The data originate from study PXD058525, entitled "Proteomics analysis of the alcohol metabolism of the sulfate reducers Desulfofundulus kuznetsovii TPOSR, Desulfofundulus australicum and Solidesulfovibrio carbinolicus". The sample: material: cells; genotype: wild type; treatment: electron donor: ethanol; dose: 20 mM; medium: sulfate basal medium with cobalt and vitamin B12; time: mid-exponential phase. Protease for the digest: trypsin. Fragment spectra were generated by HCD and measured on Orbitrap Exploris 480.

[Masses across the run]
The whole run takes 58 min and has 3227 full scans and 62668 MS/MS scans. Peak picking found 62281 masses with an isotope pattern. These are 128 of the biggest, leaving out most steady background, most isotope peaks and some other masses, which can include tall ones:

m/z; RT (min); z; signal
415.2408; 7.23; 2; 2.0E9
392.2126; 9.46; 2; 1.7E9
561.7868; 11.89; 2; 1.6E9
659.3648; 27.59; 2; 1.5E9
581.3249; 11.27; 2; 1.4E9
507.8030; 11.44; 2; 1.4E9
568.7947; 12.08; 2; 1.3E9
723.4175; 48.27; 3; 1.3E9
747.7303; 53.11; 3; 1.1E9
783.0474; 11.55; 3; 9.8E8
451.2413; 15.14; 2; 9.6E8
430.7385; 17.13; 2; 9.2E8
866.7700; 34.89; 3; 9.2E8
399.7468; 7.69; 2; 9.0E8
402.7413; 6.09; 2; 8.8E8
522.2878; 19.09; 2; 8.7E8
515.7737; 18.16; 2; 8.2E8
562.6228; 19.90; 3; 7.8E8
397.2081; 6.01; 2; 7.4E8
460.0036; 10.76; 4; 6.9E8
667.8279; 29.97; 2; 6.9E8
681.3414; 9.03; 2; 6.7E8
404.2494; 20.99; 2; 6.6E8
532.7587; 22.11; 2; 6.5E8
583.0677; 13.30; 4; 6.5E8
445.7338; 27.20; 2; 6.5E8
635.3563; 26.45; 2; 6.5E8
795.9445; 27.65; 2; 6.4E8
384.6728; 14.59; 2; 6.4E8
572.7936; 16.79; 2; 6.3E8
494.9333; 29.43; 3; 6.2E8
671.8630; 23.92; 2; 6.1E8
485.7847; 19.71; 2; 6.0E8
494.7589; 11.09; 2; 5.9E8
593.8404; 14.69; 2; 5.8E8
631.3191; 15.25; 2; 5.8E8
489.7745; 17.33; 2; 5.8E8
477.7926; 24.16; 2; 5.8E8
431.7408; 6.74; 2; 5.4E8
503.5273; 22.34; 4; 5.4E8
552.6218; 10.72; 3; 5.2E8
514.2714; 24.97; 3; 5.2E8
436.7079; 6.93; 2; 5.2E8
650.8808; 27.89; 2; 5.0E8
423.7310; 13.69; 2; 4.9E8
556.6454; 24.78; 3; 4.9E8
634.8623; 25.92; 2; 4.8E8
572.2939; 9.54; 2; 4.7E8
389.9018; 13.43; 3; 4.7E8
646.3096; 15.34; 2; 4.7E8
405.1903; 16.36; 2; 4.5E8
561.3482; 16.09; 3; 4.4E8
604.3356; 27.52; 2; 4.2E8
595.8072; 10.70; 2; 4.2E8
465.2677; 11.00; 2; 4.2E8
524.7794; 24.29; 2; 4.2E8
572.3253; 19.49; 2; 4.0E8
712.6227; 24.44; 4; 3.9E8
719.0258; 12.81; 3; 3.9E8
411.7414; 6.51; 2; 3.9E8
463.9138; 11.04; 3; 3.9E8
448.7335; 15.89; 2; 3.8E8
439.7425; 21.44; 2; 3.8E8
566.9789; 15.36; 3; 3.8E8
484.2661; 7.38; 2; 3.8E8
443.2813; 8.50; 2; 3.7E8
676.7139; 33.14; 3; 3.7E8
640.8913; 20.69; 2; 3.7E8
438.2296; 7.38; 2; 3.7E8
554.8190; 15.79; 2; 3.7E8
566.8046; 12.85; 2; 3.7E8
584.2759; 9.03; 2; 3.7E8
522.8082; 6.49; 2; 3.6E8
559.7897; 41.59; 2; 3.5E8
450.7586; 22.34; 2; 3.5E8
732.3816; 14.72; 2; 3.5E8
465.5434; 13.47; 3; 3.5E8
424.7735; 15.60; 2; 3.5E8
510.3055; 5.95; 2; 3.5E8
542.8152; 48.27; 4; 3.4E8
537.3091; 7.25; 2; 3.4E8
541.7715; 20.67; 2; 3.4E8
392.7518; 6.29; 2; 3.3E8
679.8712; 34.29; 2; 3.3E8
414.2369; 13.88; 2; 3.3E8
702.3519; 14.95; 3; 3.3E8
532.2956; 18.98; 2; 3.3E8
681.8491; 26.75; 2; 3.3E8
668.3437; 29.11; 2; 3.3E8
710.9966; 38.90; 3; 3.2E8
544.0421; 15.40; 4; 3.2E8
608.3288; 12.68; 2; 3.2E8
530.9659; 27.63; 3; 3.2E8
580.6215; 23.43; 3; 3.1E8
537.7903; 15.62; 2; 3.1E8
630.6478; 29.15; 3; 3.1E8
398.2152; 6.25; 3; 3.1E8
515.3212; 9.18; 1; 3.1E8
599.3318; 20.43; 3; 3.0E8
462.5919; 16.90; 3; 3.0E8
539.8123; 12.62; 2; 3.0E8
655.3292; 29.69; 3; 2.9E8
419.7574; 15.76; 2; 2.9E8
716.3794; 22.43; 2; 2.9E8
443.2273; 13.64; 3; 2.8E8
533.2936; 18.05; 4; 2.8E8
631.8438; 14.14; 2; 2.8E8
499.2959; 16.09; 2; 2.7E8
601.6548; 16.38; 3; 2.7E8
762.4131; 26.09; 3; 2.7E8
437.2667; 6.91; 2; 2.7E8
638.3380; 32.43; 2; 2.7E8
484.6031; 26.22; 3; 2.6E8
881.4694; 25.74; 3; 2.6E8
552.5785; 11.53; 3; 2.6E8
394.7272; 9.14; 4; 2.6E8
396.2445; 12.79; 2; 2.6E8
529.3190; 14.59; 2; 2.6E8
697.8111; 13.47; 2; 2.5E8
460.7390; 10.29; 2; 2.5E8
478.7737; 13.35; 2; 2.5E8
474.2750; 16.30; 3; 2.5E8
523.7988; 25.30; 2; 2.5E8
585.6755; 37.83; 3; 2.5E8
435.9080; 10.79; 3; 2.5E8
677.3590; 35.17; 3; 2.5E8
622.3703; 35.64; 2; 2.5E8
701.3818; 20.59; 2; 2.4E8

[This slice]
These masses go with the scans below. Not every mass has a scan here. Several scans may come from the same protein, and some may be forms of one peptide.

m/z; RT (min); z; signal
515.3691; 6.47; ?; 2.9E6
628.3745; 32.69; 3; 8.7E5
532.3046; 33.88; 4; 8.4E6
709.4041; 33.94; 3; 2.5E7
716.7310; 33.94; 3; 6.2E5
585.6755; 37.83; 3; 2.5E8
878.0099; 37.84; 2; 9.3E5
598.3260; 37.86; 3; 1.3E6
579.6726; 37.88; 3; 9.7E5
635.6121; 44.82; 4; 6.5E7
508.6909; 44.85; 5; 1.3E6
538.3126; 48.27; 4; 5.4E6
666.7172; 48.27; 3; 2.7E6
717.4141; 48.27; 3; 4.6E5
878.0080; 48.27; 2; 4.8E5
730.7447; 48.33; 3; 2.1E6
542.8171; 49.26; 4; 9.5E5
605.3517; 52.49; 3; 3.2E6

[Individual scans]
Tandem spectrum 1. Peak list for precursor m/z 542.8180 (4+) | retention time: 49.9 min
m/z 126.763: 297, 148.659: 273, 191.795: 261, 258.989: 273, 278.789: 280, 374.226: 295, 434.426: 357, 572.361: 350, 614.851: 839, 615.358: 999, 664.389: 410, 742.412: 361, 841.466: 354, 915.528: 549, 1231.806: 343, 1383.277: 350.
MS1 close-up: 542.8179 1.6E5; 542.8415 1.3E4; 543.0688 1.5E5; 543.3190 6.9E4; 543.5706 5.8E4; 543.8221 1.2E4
Assigned peaks: 572.361 y5 | 915.528 y8 +ETL | 614.851 y11^2+ +AEL | 664.389 y12^2+ +V | 742.412 b8 | 841.466 b9 +V | 615.358 y11^2+ iso1
Potential peptides:
1) GIDKAVASVVAELETLAKPTR [0.90]

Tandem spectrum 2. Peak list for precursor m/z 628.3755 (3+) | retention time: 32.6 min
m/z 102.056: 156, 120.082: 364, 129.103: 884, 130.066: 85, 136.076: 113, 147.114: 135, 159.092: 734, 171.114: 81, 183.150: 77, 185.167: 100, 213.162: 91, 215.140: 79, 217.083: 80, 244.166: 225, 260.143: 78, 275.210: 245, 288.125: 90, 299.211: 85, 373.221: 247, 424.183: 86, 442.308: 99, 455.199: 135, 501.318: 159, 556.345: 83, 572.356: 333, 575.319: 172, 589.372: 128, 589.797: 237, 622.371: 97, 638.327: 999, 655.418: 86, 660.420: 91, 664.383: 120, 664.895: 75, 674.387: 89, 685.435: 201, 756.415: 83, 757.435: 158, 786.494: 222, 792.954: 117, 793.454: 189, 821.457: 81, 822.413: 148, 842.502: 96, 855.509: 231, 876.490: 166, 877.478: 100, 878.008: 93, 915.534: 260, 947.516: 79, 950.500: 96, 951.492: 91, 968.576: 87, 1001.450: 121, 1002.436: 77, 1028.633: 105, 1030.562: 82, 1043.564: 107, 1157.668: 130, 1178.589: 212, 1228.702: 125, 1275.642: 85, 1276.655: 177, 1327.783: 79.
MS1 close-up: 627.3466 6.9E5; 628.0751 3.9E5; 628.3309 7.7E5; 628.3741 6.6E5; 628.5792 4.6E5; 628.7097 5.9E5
Against scan 1, the neutral mass is about 285.14 Da lighter. Shared peaks include that scan's y5, y8 and y12^2+.
Assigned peaks: 373.221 y3 +PTR | 501.318 y4 +K | 572.356 y5 +A | 685.435 y6 +L | 786.494 y7 +T | 915.534 y8 +E | 1028.633 y9 +L | 1157.668 y10 +E | 1228.702 y11 +A | 1327.783 y12 +V | 664.383 y12^2+ | 757.435 y14^2+ +SV | 792.954 y15^2+ +A | 842.502 y16^2+ +V | 878.008 y17^2+ +A | 299.211 b3 +KAV | 556.345 b6 +ASV | 655.418 b7 +V | 855.509 b9 +AE | 968.576 b10 +L | 622.371 precursor-H2O^3+ | 102.056 immonium E | 793.454 y15^2+ iso1
Potential peptides:
1) KAVASVVAELETLAKPTR [0.99]

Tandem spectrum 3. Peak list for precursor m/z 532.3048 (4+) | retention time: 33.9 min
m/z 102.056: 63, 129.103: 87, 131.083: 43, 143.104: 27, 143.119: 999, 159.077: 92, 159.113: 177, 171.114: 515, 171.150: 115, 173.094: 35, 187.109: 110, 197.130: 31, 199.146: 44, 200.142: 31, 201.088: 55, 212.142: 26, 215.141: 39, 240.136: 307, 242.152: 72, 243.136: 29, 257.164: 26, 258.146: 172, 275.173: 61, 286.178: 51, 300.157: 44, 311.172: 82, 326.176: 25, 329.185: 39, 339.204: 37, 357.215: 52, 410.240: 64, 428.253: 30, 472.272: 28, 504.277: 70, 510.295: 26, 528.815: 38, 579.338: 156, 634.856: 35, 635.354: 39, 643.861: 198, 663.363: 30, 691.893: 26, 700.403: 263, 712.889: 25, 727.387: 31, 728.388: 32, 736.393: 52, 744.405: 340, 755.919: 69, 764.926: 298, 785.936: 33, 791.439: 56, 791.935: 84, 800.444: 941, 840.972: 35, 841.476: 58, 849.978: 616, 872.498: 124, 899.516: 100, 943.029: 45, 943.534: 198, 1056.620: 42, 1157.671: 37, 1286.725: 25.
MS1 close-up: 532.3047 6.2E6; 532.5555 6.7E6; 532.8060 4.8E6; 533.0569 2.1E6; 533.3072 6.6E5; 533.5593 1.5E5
Assigned peaks: 275.173 y2 +QK | 744.405 y6 | 872.498 y7 +K | 943.534 y8 +A | 472.272 y8^2+ | 1056.620 y9 +L | 528.815 y9^2+ | 1157.671 y10 +T | 579.338 y10^2+ | 1286.725 y11 +E | 643.861 y11^2+ | 700.403 y12^2+ +L | 764.926 y13^2+ +E | 800.444 y14^2+ +A | 849.978 y15^2+ +V | 899.516 y16^2+ +V | 943.029 y17^2+ +S | 171.114 b2 +AV | 242.152 b3 +A | 329.185 b4 +S | 428.253 b5 +V | 129.103 y1-H2O | 257.164 y2-H2O | 258.146 y2-NH3 | 634.856 y11-H2O^2+ | 755.919 y13-H2O^2+ | 791.439 y14-H2O^2+ | 791.935 y14-NH3^2+ | 840.972 y15-H2O^2+ | 311.172 b4-H2O | 410.240 b5-H2O | 143.119 a2 | 131.083 int(AS-CO) | 159.077 int(AS) | 159.113 int(SV-CO) | 171.150 int(VV-CO) | 173.094 int(AE-CO) | 187.109 int(SV) | 197.130 int(TL-H2O) | 199.146 int(VV) | 200.142 int(AK) | 201.088 int(AE) | 215.141 int(TL) | 243.136 int(EL) | 286.178 int(SVV) | 300.157 int(VAE) | 357.215 int(VASV) | 102.056 immonium E | 635.354 y11-H2O^2+ iso1 | 841.476 y15-H2O^2+ iso1
Potential peptides:
1) AVASVVAELETLAKPTRDQK [0.99]

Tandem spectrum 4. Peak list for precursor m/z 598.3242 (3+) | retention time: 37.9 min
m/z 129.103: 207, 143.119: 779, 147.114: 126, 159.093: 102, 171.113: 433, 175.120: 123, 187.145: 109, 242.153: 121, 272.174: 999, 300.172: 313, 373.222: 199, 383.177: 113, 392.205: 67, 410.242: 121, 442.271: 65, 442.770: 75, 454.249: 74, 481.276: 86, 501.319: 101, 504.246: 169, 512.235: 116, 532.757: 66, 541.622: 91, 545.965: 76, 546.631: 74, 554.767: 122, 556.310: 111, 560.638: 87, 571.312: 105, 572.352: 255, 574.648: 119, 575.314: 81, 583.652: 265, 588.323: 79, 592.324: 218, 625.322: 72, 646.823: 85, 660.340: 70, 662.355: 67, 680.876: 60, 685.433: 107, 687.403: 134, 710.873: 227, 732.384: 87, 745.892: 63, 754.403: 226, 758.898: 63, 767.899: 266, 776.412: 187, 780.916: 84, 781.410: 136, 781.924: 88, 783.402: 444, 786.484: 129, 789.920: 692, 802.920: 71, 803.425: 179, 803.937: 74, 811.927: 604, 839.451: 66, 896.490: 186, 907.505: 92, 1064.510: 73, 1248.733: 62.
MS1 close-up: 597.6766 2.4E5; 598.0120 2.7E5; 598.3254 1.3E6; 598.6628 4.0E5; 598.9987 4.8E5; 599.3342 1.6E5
Relative to scan 2, the neutral mass is about 90.15 Da lighter. Shared peaks include scan 2's y3, y4, y5, y6 and y7.
Assigned peaks: 175.120 y1 +R | 373.222 y3 +PT | 501.319 y4 +K | 572.352 y5 +A | 685.433 y6 +L | 786.484 y7 +T | 776.412 y14^2+ | 811.927 y15^2+ +A | 541.622 y15^3+ | 574.648 y16^3+ +V | 171.113 b2 +AV | 242.153 b3 +A | 710.873 b14^2+ | 767.899 y14-NH3^2+ | 802.920 y15-H2O^2+ | 803.425 y15-NH3^2+ | 410.242 b5-H2O | 143.119 a2 | 592.324 precursor-H2O^3+
Potential peptides:
1) AVASVVAELETLAKPTR, carrying a calcium ion in place of two protons (+37.947 Da) at an undetermined site [0.90]

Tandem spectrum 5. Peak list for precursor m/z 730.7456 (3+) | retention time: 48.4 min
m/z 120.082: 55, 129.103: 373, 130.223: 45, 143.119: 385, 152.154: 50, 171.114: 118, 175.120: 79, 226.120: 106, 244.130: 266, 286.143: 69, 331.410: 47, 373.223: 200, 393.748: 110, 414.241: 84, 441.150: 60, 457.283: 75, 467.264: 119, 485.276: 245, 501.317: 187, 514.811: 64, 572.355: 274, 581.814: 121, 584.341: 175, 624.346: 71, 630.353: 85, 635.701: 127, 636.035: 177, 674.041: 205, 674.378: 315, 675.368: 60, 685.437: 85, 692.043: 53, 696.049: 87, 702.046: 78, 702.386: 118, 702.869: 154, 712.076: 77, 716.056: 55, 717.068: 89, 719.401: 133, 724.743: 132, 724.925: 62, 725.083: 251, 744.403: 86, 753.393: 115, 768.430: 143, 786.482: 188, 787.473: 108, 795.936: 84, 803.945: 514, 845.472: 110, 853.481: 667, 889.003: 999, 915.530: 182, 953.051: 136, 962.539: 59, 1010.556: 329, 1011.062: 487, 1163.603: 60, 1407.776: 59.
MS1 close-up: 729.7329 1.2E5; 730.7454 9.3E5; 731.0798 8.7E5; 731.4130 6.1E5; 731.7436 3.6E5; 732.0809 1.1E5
Compared with scan 1, this peptide measures about 21.97 Da heavier. The peaks in common include that scan's y5 and y8. Moved by the same mass, divided by the ion's charge: scan 1's y12^2+ to 675.368.
Assigned peaks: 175.120 y1 +R | 373.223 y3 +PT | 501.317 y4 +K | 572.355 y5 +A | 685.437 y6 +L | 786.482 y7 +T | 393.748 y7^2+ | 915.530 y8 +E | 514.811 y9^2+ +L | 675.368 y12^2+ +VAE[Cation:Na] | 724.925 y13^2+ +V | 768.430 y14^2+ +S | 803.945 y15^2+ +A | 853.481 y16^2+ +V | 889.003 y17^2+ +A | 953.051 y18^2+ +K | 635.701 y18^3+ | 1010.556 y19^2+ +D | 674.041 y19^3+ | 171.114 b2 +GI | 286.143 b3 +D | 414.241 b4 +K | 485.276 b5 +A | 584.341 b6 +V | 581.814 b12^2+ | 702.869 b14^2+ +LE | 753.393 b15^2+ +T | 845.472 b17^2+ +LA | 467.264 b5-H2O | 744.403 b15-H2O^2+ | 143.119 a2 | 457.283 a5 | 724.743 precursor-H2O^3+ | 725.083 precursor-NH3^3+ | 244.130 int(DK) | 636.035 y18^3+ iso1 | 674.378 y19^3+ iso1 | 1011.062 y19^2+ iso1
Potential peptides:
1) GIDKAVASVVAELETLAKPTR and a sodium ion in place of a proton (+21.982 Da), position not fixed by the fragments [0.90]

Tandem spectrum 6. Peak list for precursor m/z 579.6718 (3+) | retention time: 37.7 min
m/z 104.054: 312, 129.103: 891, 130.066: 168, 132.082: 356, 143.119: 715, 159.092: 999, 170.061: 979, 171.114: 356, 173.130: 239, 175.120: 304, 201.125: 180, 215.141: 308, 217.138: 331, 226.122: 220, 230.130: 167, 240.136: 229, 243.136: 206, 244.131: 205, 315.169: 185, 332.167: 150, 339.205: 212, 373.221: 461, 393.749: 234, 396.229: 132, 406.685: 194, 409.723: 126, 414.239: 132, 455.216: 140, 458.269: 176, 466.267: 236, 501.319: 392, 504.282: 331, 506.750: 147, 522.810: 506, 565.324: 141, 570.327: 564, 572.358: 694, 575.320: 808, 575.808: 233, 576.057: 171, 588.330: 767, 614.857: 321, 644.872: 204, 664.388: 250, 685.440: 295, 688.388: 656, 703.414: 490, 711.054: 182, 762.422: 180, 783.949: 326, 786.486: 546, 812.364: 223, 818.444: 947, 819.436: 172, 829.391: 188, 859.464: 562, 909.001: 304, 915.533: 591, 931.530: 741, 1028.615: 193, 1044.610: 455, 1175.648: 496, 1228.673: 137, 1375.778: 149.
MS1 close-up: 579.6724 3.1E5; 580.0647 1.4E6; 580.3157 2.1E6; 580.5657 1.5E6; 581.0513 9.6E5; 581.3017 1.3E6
Compared with scan 4, the neutral mass is about 55.96 Da lighter. Shared peaks include scan 4's b2, y1, y3, y4, y5, y6 and y7. Moved by the same mass, divided by the ion's charge: that scan's y15^2+ to 783.949.
Assigned peaks: 175.120 y1 +R | 373.221 y3 +PT | 501.319 y4 +K | 572.358 y5 +A | 685.440 y6 +L | 786.486 y7 +T | 393.749 y7^2+ | 915.533 y8 +E | 458.269 y8^2+ | 1028.615 y9 +L | 614.857 y11^2+ +AE | 664.388 y12^2+ +V | 783.949 y15^2+ +AS[Dehydrated]V | 171.114 b2 +AV | 570.327 y10-H2O^2+ | 143.119 a2 | 240.136 int(VAS[Dehydrated]) | 339.205 int(VAS[Dehydrated]V)
Potential peptides:
1) AVAS[Dehydrated]VVAELETLAKPTR [0.85]
2) none of these [0.15]

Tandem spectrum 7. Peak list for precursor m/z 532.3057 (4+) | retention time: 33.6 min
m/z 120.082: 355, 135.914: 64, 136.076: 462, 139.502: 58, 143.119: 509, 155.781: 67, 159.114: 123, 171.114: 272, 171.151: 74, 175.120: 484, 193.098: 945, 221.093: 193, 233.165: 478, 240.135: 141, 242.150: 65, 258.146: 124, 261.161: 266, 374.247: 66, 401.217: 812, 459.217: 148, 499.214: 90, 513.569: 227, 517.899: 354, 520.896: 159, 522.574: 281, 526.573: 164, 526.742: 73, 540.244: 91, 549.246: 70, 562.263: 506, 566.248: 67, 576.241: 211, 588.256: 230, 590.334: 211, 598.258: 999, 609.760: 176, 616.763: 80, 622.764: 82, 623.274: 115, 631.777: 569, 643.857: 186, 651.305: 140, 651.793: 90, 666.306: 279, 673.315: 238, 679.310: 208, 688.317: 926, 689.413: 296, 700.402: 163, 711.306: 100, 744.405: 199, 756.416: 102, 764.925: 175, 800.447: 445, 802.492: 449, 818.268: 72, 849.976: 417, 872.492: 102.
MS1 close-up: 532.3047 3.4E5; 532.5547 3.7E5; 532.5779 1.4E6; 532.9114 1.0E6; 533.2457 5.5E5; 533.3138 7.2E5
Same precursor as scan 3 and at about the same time. Shared peaks include that scan's b3, y6, y7, y11^2+, y12^2+, y13^2+, y14^2+ and y15^2+.
Assigned peaks: 744.405 y6 | 872.492 y7 +K | 643.857 y11^2+ | 700.402 y12^2+ +L | 764.925 y13^2+ +E | 800.447 y14^2+ +A | 849.976 y15^2+ +V | 171.114 b2 +AV | 242.150 b3 +A | 258.146 y2-NH3 | 756.416 y13-NH3^2+ | 143.119 a2
Potential peptides:
1) AVASVVAELETLAKPTRDQK [0.90]

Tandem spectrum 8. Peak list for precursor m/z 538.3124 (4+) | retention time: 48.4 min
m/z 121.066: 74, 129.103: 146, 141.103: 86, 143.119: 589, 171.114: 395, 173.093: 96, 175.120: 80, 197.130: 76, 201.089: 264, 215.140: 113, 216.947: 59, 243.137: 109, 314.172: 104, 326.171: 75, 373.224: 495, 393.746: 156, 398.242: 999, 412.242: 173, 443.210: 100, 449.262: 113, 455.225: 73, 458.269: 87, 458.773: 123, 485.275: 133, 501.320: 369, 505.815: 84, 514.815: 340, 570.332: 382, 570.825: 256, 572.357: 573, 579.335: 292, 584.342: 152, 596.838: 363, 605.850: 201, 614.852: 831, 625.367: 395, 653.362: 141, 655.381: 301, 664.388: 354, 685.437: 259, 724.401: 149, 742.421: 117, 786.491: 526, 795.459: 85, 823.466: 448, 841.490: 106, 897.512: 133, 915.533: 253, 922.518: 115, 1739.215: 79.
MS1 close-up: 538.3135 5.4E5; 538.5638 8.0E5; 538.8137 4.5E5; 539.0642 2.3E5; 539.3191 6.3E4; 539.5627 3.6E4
Against scan 1, this peptide measures about 18.02 Da lighter. Recurring here: scan 1's y5, y8, y11^2+ and y12^2+. Moved by the same mass: that scan's b8 to 724.401.
Assigned peaks: 175.120 y1 +R | 373.224 y3 +PT | 501.320 y4 +K | 572.357 y5 +A | 685.437 y6 +L | 786.491 y7 +T | 393.746 y7^2+ | 915.533 y8 +E | 458.269 y8^2+ | 514.815 y9^2+ +L | 579.335 y10^2+ +E | 614.852 y11^2+ +A | 664.388 y12^2+ +V | 171.114 b2 +GI | 485.275 b5 +DKA | 243.137 b5^2+ | 584.342 b6 +V | 655.381 b7 +A | 724.401 b8 +S[Dehydrated] | 823.466 b9 +V | 412.242 b9^2+ | 897.512 y8-H2O | 449.262 y8-H2O^2+ | 505.815 y9-H2O^2+ | 570.332 y10-H2O^2+ | 570.825 y10-NH3^2+ | 605.850 y11-H2O^2+ | 143.119 a2 | 173.093 int(AE-CO) | 197.130 int(TL-H2O) | 201.089 int(AE) | 215.140 int(TL) | 314.172 int(AEL) | 398.242 int(AKPT)
Potential peptides:
1) GIDKAVAS[Dehydrated]VVAELETLAKPTR [0.85]
2) none of these [0.15]

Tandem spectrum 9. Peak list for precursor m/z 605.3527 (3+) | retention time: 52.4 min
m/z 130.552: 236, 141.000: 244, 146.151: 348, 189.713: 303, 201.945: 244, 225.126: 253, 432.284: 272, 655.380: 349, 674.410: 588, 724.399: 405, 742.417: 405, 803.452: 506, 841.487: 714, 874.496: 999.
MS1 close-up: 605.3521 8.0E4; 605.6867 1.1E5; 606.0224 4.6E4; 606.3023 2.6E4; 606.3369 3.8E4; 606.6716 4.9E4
Assigned peaks: 432.284 y4 | 674.410 y6 +LE | 803.452 y7 +E | 874.496 y8 +A | 655.380 b7 | 742.417 b8 +S | 841.487 b9 +V | 724.399 b8-H2O
Potential peptides:
1) GIDKAVASVVAELETLAK [0.90]

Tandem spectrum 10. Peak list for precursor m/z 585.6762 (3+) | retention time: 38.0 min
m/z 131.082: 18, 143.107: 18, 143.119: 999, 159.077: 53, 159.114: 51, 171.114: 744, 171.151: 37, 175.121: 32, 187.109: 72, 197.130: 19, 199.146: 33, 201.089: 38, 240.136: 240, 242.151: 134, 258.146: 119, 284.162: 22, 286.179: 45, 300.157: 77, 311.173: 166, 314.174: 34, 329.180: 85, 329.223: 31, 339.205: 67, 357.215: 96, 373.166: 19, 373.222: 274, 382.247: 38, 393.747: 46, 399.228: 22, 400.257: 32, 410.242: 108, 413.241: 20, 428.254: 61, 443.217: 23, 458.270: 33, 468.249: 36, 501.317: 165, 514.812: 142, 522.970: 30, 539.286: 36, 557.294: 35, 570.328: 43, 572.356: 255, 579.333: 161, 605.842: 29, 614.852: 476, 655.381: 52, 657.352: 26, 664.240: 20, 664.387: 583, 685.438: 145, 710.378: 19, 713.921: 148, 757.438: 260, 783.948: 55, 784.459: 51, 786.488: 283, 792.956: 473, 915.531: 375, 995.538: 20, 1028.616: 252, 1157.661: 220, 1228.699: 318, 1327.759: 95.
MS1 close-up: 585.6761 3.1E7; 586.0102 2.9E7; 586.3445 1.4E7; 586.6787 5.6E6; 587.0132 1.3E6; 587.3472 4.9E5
Relative to scan 6, this peptide measures about 18.01 Da heavier. The peaks in common include that scan's y6, y7, y7^2+, y8, y8^2+, y9, y11^2+ and y12^2+. Moved by the same mass, divided by the ion's charge: scan 6's y15^2+ to 792.956.
Assigned peaks: 175.121 y1 +R | 373.222 y3 +PT | 501.317 y4 +K | 572.356 y5 +A | 685.438 y6 +L | 786.488 y7 +T | 393.747 y7^2+ | 915.531 y8 +E | 458.270 y8^2+ | 1028.616 y9 +L | 514.812 y9^2+ | 1157.661 y10 +E | 579.333 y10^2+ | 1228.699 y11 +A | 614.852 y11^2+ | 1327.759 y12 +V | 664.387 y12^2+ | 713.921 y13^2+ +V | 757.438 y14^2+ +S | 792.956 y15^2+ +A | 171.114 b2 +AV | 242.151 b3 +A | 428.254 b5 +SV | 570.328 y10-H2O^2+ | 605.842 y11-H2O^2+ | 655.381 y12-H2O^2+ | 783.948 y15-H2O^2+ | 311.173 b4-H2O | 410.242 b5-H2O | 143.119 a2 | 400.257 a5 | 131.082 int(AS-CO) | 159.077 int(AS) | 159.114 int(SV-CO) | 171.151 int(VV-CO) | 187.109 int(SV) | 199.146 int(VV) | 201.089 int(AE) | 240.136 int(VAS-H2O) | 258.146 int(VAS) | 286.179 int(SVV) | 300.157 int(VAE) | 314.174 int(AEL) | 357.215 int(VASV) | 399.228 int(VVAE) | 413.241 int(VAEL) | 443.217 int(AELE)
Potential peptides:
1) AVASVVAELETLAKPTR [0.99]

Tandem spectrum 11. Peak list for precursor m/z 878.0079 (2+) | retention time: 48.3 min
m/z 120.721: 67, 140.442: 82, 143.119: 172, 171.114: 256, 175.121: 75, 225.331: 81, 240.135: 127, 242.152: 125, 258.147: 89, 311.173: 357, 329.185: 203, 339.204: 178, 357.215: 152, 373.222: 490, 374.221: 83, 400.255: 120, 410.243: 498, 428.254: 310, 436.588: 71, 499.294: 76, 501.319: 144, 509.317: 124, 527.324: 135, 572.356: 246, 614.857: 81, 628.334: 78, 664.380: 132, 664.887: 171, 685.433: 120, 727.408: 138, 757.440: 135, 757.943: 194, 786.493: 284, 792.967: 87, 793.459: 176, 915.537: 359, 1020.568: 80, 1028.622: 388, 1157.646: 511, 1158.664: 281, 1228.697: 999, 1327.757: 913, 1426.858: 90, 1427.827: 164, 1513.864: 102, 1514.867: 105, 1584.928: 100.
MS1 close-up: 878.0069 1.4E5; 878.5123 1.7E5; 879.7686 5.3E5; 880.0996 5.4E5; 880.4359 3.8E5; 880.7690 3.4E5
The same neutral mass as scan 10, at another charge, but 10 min later. The peaks in common include that scan's y9, y10, y11, y11^2+, y12, y12^2+, y14^2+ and y15^2+.
Assigned peaks: 175.121 y1 +R | 373.222 y3 +PT | 501.319 y4 +K | 572.356 y5 +A | 685.433 y6 +L | 786.493 y7 +T | 915.537 y8 +E | 1028.622 y9 +L | 1157.646 y10 +E | 1228.697 y11 +A | 614.857 y11^2+ | 1327.757 y12 +V | 664.380 y12^2+ | 1426.858 y13 +V | 1513.864 y14 +S | 757.440 y14^2+ | 1584.928 y15 +A | 792.967 y15^2+ | 171.114 b2 +AV | 242.152 b3 +A | 329.185 b4 +S | 428.254 b5 +V | 527.324 b6 +V | 727.408 b8 +AE | 311.173 b4-H2O | 410.243 b5-H2O | 509.317 b6-H2O | 143.119 a2 | 240.135 int(VAS-H2O) | 258.147 int(VAS) | 357.215 int(VASV) | 664.887 y12^2+ iso1 | 757.943 y14^2+ iso1 | 1514.867 y14 iso1
Potential peptides:
1) AVASVVAELETLAKPTR [0.99]

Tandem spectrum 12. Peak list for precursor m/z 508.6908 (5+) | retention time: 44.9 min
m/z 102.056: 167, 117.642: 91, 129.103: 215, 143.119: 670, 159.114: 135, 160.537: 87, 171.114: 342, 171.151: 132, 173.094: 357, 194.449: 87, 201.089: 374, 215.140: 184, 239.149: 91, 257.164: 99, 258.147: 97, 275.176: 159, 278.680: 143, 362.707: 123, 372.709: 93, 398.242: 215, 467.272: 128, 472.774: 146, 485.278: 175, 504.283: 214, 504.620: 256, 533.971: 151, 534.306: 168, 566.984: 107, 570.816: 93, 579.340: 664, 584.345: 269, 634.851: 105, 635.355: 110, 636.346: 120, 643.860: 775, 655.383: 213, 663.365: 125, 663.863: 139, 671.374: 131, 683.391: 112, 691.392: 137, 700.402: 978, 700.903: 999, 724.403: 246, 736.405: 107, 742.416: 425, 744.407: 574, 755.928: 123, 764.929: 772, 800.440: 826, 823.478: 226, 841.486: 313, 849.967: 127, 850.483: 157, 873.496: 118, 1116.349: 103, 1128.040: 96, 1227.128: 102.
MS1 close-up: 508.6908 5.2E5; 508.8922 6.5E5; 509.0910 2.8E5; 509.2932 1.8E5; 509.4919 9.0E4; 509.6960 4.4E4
Against scan 1, this peptide measures about 371.17 Da heavier. Recurring here: scan 1's b8. Shifted by that mass, divided by the ion's charge: scan 1's y11^2+ to 800.440 (y14^2+ here), y12^2+ to 849.967 (y15^2+ here).
Assigned peaks: 275.176 y2 +QK | 744.407 y6 | 372.709 y6^2+ | 579.340 y10^2+ | 643.860 y11^2+ +E | 700.402 y12^2+ +L | 467.272 y12^3+ | 764.929 y13^2+ +E | 800.440 y14^2+ +A | 533.971 y14^3+ | 849.967 y15^2+ +V | 566.984 y15^3+ | 171.114 b2 +GI | 485.278 b5 +DKA | 584.345 b6 +V | 655.383 b7 +A | 742.416 b8 +S | 841.486 b9 +V | 570.816 b12^2+ +VAE | 129.103 y1-H2O | 257.164 y2-H2O | 634.851 y11-H2O^2+ | 635.355 y11-NH3^2+ | 691.392 y12-H2O^2+ | 755.928 y13-H2O^2+ | 724.403 b8-H2O | 362.707 b8-H2O^2+ | 823.478 b9-H2O | 143.119 a2 | 258.147 a3 | 173.094 int(AE-CO) | 201.089 int(AE) | 215.140 int(TL) | 398.242 int(AKPT) | 102.056 immonium E | 534.306 y14^3+ iso1 | 700.903 y12^2+ iso1
Potential peptides:
1) GIDKAVASVVAELETLAKPTRDQK [0.99]

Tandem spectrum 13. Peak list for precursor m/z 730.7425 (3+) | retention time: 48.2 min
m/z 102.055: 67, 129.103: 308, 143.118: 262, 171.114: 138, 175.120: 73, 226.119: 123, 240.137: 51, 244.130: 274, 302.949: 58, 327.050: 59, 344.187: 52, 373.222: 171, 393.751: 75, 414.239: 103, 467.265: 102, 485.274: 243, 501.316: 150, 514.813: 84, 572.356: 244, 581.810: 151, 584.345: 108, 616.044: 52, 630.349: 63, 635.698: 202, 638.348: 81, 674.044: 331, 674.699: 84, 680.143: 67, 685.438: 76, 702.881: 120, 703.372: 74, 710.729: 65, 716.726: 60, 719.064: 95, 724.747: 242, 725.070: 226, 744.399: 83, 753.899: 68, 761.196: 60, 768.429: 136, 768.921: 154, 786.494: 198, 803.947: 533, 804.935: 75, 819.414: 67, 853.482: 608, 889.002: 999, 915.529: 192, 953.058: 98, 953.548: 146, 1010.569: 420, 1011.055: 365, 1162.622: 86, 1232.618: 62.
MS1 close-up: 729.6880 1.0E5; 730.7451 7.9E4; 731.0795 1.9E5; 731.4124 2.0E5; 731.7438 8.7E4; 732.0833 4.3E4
The same precursor as scan 5 and at about the same time. Recurring here: scan 5's y14^2+, y15^2+, y16^2+, y17^2+, y18^2+, y18^3+, y19^2+ and y19^3+.
Assigned peaks: 175.120 y1 +R | 373.222 y3 +PT | 501.316 y4 +K | 572.356 y5 +A | 685.438 y6 +L | 786.494 y7 +T | 393.751 y7^2+ | 915.529 y8 +E | 514.813 y9^2+ +L | 768.429 y14^2+ | 803.947 y15^2+ +A | 853.482 y16^2+ +V | 889.002 y17^2+ +A | 953.058 y18^2+ +K | 635.698 y18^3+ | 1010.569 y19^2+ +D | 674.044 y19^3+ | 171.114 b2 +GI | 414.239 b4 +DK | 485.274 b5 +A | 584.345 b6 +V | 1162.622 b12 | 581.810 b12^2+ | 638.348 b13^2+ +L | 702.881 b14^2+ +E | 467.265 b5-H2O | 744.399 b15-H2O^2+ | 143.118 a2 | 724.747 precursor-H2O^3+ | 725.070 precursor-NH3^3+ | 244.130 int(DK) | 102.055 immonium E
Potential peptides:
1) GIDKAVASVVAELETLAKPTR, carrying a sodium ion in place of a proton (+21.982 Da) at an undetermined site [0.90]

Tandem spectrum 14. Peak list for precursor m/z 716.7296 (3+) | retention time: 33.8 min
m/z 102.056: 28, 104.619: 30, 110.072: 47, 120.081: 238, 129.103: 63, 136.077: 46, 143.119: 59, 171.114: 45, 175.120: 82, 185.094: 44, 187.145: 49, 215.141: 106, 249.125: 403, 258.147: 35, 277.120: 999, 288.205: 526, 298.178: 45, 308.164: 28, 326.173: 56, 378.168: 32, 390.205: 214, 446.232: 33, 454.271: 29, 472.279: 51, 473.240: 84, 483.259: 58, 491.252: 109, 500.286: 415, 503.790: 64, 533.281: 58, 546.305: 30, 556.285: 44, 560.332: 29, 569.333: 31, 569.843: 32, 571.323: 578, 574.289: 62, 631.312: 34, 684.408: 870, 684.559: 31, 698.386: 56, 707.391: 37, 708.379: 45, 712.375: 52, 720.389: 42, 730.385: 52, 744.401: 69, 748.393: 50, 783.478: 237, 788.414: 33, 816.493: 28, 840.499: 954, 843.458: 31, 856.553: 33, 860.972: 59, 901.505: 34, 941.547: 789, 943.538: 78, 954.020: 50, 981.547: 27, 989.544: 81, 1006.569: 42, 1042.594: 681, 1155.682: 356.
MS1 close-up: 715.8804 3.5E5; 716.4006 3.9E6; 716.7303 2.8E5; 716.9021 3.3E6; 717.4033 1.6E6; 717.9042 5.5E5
Assigned peaks: none made
Potential peptides: no peptide assigned

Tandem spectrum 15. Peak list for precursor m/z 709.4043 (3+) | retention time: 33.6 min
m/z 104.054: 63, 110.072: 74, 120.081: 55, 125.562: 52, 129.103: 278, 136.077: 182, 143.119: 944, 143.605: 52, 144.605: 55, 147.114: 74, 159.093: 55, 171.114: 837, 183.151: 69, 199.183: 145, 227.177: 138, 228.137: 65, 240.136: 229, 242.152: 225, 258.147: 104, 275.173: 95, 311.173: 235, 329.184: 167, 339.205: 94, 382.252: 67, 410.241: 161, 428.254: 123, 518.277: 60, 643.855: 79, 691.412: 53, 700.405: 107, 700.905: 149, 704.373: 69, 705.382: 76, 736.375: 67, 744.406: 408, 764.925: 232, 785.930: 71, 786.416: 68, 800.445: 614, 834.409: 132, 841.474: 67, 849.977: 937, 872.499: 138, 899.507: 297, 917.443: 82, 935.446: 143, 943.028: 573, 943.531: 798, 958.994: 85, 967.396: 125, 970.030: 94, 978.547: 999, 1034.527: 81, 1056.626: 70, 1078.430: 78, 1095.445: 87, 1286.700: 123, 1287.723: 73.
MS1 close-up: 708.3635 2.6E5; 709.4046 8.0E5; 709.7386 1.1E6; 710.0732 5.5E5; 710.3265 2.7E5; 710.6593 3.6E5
Same neutral mass as scan 3, at another charge and at about the same time. The peaks in common include scan 3's y11, y11^2+, y12^2+, y13^2+, y14^2+, y15^2+, y16^2+ and y17^2+.
Assigned peaks: 147.114 y1 +K | 275.173 y2 +Q | 744.406 y6 | 872.499 y7 +K | 943.531 y8 +A | 1056.626 y9 +L | 1286.700 y11 +ET | 643.855 y11^2+ | 700.405 y12^2+ +L | 764.925 y13^2+ +E | 800.445 y14^2+ +A | 849.977 y15^2+ +V | 899.507 y16^2+ +V | 943.028 y17^2+ +S | 978.547 y18^2+ +A | 171.114 b2 +AV | 242.152 b3 +A | 329.184 b4 +S | 428.254 b5 +V | 129.103 y1-H2O | 258.147 y2-NH3 | 841.474 y15-NH3^2+ | 970.030 y18-NH3^2+ | 311.173 b4-H2O | 410.241 b5-H2O | 143.119 a2 | 700.905 y12^2+ iso1
Potential peptides:
1) AVASVVAELETLAKPTRDQK [0.99]

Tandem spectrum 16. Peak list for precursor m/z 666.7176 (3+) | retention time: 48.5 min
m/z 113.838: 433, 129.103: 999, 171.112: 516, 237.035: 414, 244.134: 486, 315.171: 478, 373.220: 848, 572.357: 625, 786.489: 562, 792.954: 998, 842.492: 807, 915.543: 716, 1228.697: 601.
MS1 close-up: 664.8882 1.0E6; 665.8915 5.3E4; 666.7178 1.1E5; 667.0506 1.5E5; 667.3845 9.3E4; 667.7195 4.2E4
Against scan 2, this peptide measures about 115.03 Da heavier. Shared peaks include scan 2's y3, y5, y7, y8, y11, y15^2+ and y16^2+.
Assigned peaks: 373.220 y3 +PTR | 572.357 y5 +AK | 786.489 y7 +TL | 915.543 y8 +E | 1228.697 y11 +AEL | 792.954 y15^2+ | 842.492 y16^2+ +V | 244.134 b2 +DK | 315.171 b3 +A | 171.112 int(AV)
Potential peptides:
1) DKAVASVVAELETLAKPTR [0.90]

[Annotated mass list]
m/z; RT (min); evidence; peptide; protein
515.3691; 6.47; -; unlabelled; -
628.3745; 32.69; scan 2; KAVASVVAELETLAKPTR; groL
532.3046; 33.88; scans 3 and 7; AVASVVAELETLAKPTRDQK; groL
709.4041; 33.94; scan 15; AVASVVAELETLAKPTRDQK; groL
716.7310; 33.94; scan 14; unlabelled; -
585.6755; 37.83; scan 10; AVASVVAELETLAKPTR; groL
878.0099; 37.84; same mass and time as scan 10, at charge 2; AVASVVAELETLAKPTR; groL
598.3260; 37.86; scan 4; AVASVVAELETLAKPTR and a calcium ion in place of two protons (+37.947 Da), position not fixed by the fragments; groL
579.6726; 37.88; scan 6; AVAS[Dehydrated]VVAELETLAKPTR; groL
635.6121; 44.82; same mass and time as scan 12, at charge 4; GIDKAVASVVAELETLAKPTRDQK; groL
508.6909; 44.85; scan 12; GIDKAVASVVAELETLAKPTRDQK; groL
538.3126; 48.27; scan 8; GIDKAVAS[Dehydrated]VVAELETLAKPTR; groL
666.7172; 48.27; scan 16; DKAVASVVAELETLAKPTR; groL
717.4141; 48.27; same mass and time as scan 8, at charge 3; GIDKAVAS[Dehydrated]VVAELETLAKPTR; groL
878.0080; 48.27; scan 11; AVASVVAELETLAKPTR; groL
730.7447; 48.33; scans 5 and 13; GIDKAVASVVAELETLAKPTR with a sodium ion in place of a proton (+21.982 Da) (unlocalised); groL
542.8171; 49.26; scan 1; GIDKAVASVVAELETLAKPTR; groL
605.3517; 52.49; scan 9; GIDKAVASVVAELETLAK; groL

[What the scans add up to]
- Scans 1, 2, 3, 4, 5, 6, 7, 8, 9, 10, 11, 12, 13, 15 and 16: 7 peptides of Chaperonin GroEL (groL, A0A4V0YRB5, Solidesulfovibrio carbinolicus). These scans cover residues 119-142 of its 546 residues.